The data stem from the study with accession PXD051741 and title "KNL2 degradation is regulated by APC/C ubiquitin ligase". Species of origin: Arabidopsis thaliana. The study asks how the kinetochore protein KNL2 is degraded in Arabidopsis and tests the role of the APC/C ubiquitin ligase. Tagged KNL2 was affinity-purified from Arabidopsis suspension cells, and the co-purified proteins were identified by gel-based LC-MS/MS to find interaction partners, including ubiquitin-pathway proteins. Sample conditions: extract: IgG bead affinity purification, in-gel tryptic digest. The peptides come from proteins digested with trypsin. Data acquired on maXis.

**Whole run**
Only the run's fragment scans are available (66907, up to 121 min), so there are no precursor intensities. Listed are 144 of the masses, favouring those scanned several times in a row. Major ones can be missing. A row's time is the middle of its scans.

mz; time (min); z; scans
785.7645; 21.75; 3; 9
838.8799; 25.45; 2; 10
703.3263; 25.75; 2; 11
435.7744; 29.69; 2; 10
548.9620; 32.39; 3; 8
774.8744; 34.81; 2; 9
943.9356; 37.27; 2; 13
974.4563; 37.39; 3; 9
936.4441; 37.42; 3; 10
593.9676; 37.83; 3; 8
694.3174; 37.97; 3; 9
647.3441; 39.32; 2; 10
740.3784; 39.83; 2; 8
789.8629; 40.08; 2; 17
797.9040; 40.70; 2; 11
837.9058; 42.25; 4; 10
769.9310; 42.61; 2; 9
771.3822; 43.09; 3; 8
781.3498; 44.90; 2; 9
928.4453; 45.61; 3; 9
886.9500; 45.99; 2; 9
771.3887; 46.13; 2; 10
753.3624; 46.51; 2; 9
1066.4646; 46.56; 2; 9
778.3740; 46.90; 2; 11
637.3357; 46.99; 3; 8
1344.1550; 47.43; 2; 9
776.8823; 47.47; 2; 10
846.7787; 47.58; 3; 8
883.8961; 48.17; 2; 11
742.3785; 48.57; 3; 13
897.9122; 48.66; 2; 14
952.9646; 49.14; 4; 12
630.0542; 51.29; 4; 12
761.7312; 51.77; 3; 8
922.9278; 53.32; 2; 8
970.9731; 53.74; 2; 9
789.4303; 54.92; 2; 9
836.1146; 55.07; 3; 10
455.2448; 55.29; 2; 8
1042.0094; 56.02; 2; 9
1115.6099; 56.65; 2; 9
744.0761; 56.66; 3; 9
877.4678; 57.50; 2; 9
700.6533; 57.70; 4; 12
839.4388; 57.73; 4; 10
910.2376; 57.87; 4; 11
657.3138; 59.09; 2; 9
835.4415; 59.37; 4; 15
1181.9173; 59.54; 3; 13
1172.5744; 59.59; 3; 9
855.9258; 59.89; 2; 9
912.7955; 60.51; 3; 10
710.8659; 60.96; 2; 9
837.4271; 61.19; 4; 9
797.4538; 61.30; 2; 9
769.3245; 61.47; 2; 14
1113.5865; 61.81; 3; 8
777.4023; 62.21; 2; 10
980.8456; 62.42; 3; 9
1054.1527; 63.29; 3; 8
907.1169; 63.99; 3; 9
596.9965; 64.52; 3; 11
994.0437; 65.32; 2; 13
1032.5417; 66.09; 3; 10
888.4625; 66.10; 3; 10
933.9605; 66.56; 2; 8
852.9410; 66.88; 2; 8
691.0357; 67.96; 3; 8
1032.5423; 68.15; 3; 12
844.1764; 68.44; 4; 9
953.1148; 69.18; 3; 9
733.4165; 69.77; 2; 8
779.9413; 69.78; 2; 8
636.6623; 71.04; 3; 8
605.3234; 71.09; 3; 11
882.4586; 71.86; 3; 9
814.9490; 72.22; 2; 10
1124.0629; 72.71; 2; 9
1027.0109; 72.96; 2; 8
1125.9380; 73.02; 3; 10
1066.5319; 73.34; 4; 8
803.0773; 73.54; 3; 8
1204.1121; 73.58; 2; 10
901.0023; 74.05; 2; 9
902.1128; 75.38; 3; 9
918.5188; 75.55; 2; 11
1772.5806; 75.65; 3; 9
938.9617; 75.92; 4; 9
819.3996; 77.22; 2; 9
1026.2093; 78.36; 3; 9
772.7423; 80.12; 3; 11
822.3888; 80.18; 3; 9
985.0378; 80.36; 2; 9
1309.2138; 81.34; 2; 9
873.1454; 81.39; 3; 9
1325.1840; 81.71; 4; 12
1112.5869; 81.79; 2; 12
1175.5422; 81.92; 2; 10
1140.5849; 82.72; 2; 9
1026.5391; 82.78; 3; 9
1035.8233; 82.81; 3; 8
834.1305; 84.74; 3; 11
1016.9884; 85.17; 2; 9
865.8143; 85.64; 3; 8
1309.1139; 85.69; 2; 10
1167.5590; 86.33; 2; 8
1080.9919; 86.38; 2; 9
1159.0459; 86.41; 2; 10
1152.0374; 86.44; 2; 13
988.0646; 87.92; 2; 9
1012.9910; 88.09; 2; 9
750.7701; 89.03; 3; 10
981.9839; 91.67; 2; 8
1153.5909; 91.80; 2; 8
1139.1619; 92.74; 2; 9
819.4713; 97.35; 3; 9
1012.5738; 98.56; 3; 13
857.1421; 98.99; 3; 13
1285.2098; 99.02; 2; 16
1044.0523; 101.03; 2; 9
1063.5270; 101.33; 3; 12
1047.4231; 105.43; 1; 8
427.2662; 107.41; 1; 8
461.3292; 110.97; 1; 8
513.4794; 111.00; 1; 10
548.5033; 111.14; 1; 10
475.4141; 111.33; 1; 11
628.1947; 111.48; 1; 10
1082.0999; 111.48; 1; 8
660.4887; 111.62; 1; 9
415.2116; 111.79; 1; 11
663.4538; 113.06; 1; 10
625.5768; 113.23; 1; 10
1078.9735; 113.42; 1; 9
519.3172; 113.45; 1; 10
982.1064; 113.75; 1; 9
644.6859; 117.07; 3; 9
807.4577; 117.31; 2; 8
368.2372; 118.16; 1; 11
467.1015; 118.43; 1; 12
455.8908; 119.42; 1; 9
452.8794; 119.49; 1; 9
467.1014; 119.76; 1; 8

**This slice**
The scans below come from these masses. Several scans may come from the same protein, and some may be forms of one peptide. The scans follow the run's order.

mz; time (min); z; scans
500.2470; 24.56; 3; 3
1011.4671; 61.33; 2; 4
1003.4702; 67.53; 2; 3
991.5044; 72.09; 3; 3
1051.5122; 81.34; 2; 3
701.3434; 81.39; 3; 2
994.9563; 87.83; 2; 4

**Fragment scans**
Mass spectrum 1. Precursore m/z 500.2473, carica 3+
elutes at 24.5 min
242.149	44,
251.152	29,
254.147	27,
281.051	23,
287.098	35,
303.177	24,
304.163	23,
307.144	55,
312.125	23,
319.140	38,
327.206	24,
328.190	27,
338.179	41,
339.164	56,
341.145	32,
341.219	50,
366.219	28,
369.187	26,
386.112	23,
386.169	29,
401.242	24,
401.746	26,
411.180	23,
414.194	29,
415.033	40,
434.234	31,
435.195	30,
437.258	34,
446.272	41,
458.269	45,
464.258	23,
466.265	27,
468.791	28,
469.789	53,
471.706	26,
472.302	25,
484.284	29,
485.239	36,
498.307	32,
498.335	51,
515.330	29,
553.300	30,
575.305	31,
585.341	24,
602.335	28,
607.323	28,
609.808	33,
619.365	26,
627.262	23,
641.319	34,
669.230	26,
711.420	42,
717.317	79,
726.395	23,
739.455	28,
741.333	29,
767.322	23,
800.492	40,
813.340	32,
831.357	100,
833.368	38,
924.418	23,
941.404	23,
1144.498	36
Ions assigned: 307.144 is y2; 717.317 is y5; 831.357 is y6; 1144.498 is y9; 242.149 is b2; 471.706 is y7-NH3++
Putative peptide: LQINAQNC(+57.02)LHC(+57.02)K
Probability correct: 0.90
Source protein: Electron transfer flavoprotein-ubiquinone oxidoreductase, mitochondrial (ETFQO, O22854)

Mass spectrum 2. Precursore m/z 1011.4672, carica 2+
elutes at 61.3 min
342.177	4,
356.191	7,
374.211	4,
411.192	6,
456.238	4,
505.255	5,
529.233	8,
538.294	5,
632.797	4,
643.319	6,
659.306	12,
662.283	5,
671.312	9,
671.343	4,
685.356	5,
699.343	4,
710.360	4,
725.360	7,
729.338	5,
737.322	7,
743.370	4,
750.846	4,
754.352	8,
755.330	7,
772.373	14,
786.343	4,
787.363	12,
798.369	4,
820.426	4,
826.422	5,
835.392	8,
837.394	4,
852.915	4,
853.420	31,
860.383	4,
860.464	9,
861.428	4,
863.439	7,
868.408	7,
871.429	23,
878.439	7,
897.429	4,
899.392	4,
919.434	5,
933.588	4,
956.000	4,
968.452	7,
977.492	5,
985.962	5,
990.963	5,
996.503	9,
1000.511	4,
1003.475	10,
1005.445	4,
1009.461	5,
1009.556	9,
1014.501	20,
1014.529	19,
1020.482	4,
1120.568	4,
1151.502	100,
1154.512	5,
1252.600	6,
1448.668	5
Ions assigned: 529.233 is y4; 754.352 is y7; 1151.502 is y12; 356.191 is b3; 671.312 is b5; 772.373 is b6; 871.429 is b7; 755.330 is b6-NH3; 853.420 is b7-H2O; 643.319 is a5
Putative peptide: QNIEWTVPEGGGGPAYSLM(+15.99)
Probability correct: 0.90
Source protein: Electron transfer flavoprotein-ubiquinone oxidoreductase, mitochondrial (ETFQO, O22854)

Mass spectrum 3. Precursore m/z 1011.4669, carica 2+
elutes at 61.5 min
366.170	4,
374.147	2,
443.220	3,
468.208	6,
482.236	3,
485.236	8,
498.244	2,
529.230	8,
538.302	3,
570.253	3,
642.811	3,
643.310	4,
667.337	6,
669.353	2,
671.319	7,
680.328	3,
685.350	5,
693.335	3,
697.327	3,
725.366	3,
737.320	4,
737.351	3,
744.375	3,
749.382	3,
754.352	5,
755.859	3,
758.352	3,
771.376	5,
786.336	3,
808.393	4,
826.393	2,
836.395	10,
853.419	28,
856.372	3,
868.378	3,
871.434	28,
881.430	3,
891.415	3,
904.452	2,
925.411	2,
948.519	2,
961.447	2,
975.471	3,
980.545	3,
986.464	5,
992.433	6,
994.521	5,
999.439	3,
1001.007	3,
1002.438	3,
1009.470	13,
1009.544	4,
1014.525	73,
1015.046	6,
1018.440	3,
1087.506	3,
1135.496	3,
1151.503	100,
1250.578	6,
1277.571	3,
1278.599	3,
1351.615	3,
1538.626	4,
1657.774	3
Same precursor as scan 2 and at about the same time. Recurring here: scan 2's b5, b7, y4, y7 and y12.
Ions assigned: 366.170 is y3; 529.230 is y4; 697.327 is y6; 754.352 is y7; 868.378 is y9; 925.411 is y10; 1151.503 is y12; 1250.578 is y13; 1351.615 is y14; 485.236 is b4; 671.319 is b5; 871.434 is b7; 1087.506 is y12-CH4SO; 468.208 is b4-NH3; 853.419 is b7-H2O
Putative peptide: QNIEWTVPEGGGGPAYSLM(+15.99)
Probability correct: 0.99
Source protein: Electron transfer flavoprotein-ubiquinone oxidoreductase, mitochondrial (ETFQO, O22854)

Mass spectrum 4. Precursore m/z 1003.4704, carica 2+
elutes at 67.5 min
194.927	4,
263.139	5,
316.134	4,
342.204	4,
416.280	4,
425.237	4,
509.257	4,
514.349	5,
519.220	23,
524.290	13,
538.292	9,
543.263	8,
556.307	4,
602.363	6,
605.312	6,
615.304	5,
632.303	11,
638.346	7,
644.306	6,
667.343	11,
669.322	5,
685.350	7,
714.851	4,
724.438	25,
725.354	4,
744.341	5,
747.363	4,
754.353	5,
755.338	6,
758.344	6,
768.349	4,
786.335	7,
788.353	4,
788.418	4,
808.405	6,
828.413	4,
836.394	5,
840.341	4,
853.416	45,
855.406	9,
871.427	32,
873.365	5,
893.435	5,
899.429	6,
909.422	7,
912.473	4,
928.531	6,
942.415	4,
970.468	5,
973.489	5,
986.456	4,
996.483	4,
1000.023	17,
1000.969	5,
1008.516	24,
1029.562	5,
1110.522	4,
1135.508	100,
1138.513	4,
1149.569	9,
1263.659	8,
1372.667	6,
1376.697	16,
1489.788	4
Against scan 3, this peptide measures about 15.99 Da lighter. Shared peaks include scan 3's b7. Shifted by that mass: scan 3's y10 to 909.422, y12 to 1135.508.
Ions assigned: 263.139 is y2; 909.422 is y10; 1135.508 is y12; 871.427 is b7; 754.353 is b6-H2O; 755.338 is b6-NH3; 853.416 is b7-H2O
Putative peptide: QNIEWTVPEGGGGPAYSLM
Probability correct: 0.60
Could also be: something else (confidence 0.40)
Source protein: Electron transfer flavoprotein-ubiquinone oxidoreductase, mitochondrial (ETFQO, O22854), if the peptide is right

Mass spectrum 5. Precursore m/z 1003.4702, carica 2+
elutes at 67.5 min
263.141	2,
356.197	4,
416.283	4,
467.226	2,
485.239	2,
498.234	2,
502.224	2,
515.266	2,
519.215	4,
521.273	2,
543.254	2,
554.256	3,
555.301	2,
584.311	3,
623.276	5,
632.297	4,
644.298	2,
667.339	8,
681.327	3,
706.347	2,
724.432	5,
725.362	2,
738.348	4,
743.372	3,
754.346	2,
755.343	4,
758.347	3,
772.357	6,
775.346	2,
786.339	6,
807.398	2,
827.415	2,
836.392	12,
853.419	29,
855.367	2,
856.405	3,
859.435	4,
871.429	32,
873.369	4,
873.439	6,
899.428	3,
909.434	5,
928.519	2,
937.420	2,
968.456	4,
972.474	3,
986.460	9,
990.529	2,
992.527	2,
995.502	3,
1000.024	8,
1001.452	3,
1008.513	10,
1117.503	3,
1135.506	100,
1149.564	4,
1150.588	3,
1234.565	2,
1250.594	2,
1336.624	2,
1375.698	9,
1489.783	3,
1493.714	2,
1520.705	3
Compared with scan 3, this peptide measures about 15.99 Da lighter. Recurring here: scan 3's b4 and b7. Moved by the same mass: that scan's y6 to 681.327, y7 to 738.348, y12 to 1135.506, y13 to 1234.565.
Ions assigned: 263.141 is y2; 681.327 is y6; 738.348 is y7; 1135.506 is y12; 1234.565 is y13; 356.197 is b3; 485.239 is b4; 772.357 is b6; 871.429 is b7; 1493.714 is b15; 1117.503 is y12-H2O; 467.226 is b4-H2O; 754.346 is b6-H2O; 755.343 is b6-NH3; 853.419 is b7-H2O; 1250.594 is b12-H2O; 543.254 is internal NIEW
Putative peptide: QNIEWTVPEGGGGPAYSLM
Probability correct: 0.90
Source protein: Electron transfer flavoprotein-ubiquinone oxidoreductase, mitochondrial (ETFQO, O22854)

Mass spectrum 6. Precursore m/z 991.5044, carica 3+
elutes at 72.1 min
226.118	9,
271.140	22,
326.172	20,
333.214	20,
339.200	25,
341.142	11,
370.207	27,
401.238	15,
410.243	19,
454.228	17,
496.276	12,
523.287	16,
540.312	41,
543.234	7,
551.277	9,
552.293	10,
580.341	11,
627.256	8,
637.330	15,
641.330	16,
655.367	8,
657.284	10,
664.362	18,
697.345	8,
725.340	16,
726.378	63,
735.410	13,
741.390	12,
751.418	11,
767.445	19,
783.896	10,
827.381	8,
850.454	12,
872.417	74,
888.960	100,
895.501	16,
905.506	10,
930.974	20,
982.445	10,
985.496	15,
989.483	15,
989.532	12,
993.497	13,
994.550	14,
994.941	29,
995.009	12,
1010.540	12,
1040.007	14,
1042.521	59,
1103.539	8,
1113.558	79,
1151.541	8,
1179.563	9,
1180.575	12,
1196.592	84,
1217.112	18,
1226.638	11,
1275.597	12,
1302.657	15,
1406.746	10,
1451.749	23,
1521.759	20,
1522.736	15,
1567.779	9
Ions assigned: 333.214 is y3; 496.276 is y4; 725.340 is y6; 872.417 is y7; 985.496 is y8; 1042.521 is y9; 1113.558 is y10; 1226.638 is y11; 1451.749 is y13; 726.378 is y13++; 783.896 is y14++; 888.960 is y16++; 1103.539 is y20++; 1217.112 is y22++; 271.140 is b3; 370.207 is b4; 540.312 is b6; 767.445 is b8; 895.501 is b9; 1010.540 is b10; 1196.592 is b12; 1406.746 is b14; 1521.759 is b15; 523.287 is b6-NH3; 637.330 is b7-NH3; 993.497 is b10-NH3; 1179.563 is b12-NH3; 226.118 is internal PQ; 326.172 is internal PID; 339.200 is internal PQL; 410.243 is internal PQLA; 454.228 is internal IDPQ; 664.362 is internal PIDPQL; 1180.575 is b12-NH3 isotope
Putative peptide: GNVVGLNLQDGEPIDPQLAGIFDNYSVK
Probability correct: 0.99
Source protein: T-complex protein 1 subunit zeta 2 (CCT6B, Q8L7N0)

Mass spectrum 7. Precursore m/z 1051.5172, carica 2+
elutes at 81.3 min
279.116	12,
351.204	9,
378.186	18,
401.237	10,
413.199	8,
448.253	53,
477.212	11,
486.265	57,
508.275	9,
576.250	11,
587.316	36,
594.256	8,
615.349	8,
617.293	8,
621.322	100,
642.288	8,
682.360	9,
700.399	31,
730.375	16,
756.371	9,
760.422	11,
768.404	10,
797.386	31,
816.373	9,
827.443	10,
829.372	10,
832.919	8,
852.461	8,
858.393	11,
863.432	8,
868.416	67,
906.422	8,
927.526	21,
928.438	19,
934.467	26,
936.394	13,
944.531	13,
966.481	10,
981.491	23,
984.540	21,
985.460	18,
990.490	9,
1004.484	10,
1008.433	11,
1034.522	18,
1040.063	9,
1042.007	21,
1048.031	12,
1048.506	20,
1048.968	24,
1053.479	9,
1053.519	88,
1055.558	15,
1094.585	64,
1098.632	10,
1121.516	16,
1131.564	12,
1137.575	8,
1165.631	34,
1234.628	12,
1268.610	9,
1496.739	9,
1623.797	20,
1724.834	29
Ions assigned: 351.204 is y3; 448.253 is y4; 682.360 is y6; 797.386 is y7; 868.416 is y8; 981.491 is y9; 1094.585 is y10; 1165.631 is y11; 1623.797 is y15; 1724.834 is y16; 279.116 is b2; 378.186 is b3; 594.256 is b5; 1008.433 is b9; 1121.516 is b10; 576.250 is b5-H2O
Putative peptide: MFVTDDDLALLADSFPGFK
Probability correct: 0.90
Source protein: Transport inhibitor response 1-like protein (At5g49980, Q9LTX2)

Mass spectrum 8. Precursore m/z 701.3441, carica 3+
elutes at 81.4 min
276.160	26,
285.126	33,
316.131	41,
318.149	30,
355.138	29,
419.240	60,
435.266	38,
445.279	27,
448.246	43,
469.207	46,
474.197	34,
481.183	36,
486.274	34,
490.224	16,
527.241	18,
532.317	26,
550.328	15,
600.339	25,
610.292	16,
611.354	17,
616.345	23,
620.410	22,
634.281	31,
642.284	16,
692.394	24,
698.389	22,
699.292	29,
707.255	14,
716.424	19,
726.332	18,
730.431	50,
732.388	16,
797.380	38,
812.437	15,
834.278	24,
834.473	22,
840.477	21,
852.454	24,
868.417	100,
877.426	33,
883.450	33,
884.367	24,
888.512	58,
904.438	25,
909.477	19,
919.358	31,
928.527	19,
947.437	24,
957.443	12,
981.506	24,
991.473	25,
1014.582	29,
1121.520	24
Same neutral mass as scan 7, at another charge and at about the same time. Shared peaks include that scan's b10, y7, y8 and y9.
Ions assigned: 797.380 is y7; 868.417 is y8; 981.506 is y9; 1121.520 is b10
Putative peptide: MFVTDDDLALLADSFPGFK
Probability correct: 0.60
Could also be: something else (confidence 0.40)
Source protein: Transport inhibitor response 1-like protein (At5g49980, Q9LTX2), if the peptide is right

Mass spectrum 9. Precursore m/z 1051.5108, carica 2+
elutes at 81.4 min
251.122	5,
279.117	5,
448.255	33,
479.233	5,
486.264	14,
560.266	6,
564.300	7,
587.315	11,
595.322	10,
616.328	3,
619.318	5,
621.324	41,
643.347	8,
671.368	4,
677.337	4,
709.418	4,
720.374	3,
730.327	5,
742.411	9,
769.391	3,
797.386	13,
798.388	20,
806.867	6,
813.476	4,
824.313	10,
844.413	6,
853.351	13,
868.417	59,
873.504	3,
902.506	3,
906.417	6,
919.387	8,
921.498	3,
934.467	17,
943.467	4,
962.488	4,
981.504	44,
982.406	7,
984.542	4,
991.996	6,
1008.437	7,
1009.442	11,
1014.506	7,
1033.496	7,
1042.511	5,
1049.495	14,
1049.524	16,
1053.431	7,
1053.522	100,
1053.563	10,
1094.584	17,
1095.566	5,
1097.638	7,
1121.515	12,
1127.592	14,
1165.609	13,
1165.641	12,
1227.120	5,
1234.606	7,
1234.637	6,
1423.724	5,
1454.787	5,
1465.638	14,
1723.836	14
The same precursor as scan 7 and at about the same time. Shared peaks include that scan's b9, b10, y4, y7, y8, y9, y10 and y11.
Ions assigned: 448.255 is y4; 595.322 is y5; 797.386 is y7; 868.417 is y8; 981.504 is y9; 1094.584 is y10; 1165.609 is y11; 279.117 is b2; 479.233 is b4; 824.313 is b7; 1008.437 is b9; 1121.515 is b10; 1234.606 is b11; 919.387 is b8-H2O; 251.122 is a2; 1042.511 is parent-H2O++
Putative peptide: MFVTDDDLALLADSFPGFK
Probability correct: 0.99
Source protein: Transport inhibitor response 1-like protein (At5g49980, Q9LTX2)
Probably co-isolated: KIEDSIEQAIQWLEGNQLAEADEFEDK, charge 3, m/z 1050.17; its peaks: 853.351 is y7; 943.467 is b8; 982.406 is y8; 1014.506 is b9; 1053.431 is y9; 1127.592 is b10; 1465.638 is y13

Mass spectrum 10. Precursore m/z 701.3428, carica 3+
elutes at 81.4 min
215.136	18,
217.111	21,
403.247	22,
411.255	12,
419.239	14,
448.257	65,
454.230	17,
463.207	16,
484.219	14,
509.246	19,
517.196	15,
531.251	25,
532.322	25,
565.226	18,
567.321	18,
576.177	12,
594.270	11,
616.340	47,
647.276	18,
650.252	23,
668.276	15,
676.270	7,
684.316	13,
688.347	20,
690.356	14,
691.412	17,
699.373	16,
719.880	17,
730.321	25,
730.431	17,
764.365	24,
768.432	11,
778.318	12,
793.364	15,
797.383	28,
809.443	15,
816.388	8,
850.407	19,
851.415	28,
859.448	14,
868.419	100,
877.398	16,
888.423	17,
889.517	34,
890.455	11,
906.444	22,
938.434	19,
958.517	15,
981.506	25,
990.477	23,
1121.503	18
The same neutral mass as scan 9, in a different charge state and at about the same time. Recurring here: that scan's b10, y4, y7, y8 and y9.
Ions assigned: 448.257 is y4; 797.383 is y7; 868.419 is y8; 981.506 is y9; 594.270 is b5; 1121.503 is b10; 850.407 is y8-H2O
Putative peptide: MFVTDDDLALLADSFPGFK
Probability correct: 0.90
Source protein: Transport inhibitor response 1-like protein (At5g49980, Q9LTX2)

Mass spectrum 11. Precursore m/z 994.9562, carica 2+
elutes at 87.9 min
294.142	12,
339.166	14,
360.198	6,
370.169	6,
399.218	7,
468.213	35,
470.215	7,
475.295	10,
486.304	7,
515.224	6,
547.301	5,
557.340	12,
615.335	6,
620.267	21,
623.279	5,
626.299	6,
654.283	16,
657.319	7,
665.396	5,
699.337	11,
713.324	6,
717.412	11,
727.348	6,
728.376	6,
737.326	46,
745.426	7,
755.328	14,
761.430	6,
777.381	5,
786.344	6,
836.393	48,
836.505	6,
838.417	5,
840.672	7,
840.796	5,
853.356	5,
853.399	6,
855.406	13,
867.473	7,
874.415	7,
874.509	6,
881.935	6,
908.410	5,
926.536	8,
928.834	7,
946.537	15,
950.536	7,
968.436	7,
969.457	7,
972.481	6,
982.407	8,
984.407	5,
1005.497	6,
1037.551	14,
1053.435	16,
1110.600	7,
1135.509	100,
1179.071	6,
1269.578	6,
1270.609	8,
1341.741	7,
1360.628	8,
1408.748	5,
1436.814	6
Against scan 5, this peptide measures about 17.03 Da lighter. Shared peaks include scan 5's y12. Shifted by that mass: scan 5's b3 to 339.166, b4 to 468.213, b6 to 755.328.
Ions assigned: 1135.509 is y12; 339.166 is b3; 468.213 is b4; 654.283 is b5; 755.328 is b6; 737.326 is b6-H2O; 836.393 is b7-H2O
Putative peptide: (-17.03)-QNIEWTVPEGGGGPAYSLM
Probability correct: 0.90
Source protein: Electron transfer flavoprotein-ubiquinone oxidoreductase, mitochondrial (ETFQO, O22854)

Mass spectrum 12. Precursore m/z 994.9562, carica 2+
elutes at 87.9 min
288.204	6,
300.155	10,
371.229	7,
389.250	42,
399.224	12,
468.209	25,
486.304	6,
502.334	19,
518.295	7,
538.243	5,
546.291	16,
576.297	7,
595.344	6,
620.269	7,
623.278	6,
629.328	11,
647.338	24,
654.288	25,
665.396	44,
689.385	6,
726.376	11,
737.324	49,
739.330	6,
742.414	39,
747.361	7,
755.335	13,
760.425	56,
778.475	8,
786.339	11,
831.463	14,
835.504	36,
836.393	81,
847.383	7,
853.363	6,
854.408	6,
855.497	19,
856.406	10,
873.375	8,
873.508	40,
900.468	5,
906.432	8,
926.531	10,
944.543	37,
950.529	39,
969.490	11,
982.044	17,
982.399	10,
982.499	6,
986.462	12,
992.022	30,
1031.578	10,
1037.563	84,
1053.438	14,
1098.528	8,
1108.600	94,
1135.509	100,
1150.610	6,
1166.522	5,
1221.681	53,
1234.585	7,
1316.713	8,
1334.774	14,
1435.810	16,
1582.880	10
The same precursor as scan 11 and at about the same time. The peaks in common include scan 11's b4, b5, b6 and y12.
Ions assigned: 1135.509 is y12; 1234.585 is y13; 468.209 is b4; 654.288 is b5; 755.335 is b6; 854.408 is b7; 737.324 is b6-H2O; 836.393 is b7-H2O
Putative peptide: (-17.03)-QNIEWTVPEGGGGPAYSLM
Probability correct: 0.60
Could also be: something else (confidence 0.40)
Source protein: Electron transfer flavoprotein-ubiquinone oxidoreductase, mitochondrial (ETFQO, O22854), if the peptide is right

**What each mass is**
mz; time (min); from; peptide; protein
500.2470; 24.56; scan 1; LQINAQNC(+57.02)LHC(+57.02)K; ETFQO
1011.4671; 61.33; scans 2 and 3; QNIEWTVPEGGGGPAYSLM(+15.99); ETFQO
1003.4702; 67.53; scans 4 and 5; QNIEWTVPEGGGGPAYSLM; ETFQO
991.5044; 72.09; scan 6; GNVVGLNLQDGEPIDPQLAGIFDNYSVK; CCT6B
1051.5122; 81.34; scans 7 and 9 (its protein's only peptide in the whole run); MFVTDDDLALLADSFPGFK; At5g49980 (rests on one peptide)
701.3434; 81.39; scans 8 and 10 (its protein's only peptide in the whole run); MFVTDDDLALLADSFPGFK; At5g49980 (rests on one peptide)
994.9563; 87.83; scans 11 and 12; (-17.03)-QNIEWTVPEGGGGPAYSLM; ETFQO

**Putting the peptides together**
- Scans 1, 2, 3, 5 and 11: 2 peptides of Electron transfer flavoprotein-ubiquinone oxidoreductase, mitochondrial (ETFQO, O22854). These scans cover residues 595-606 and 615-633 of its 633 residues. Scans 4 and 12 may belong here too.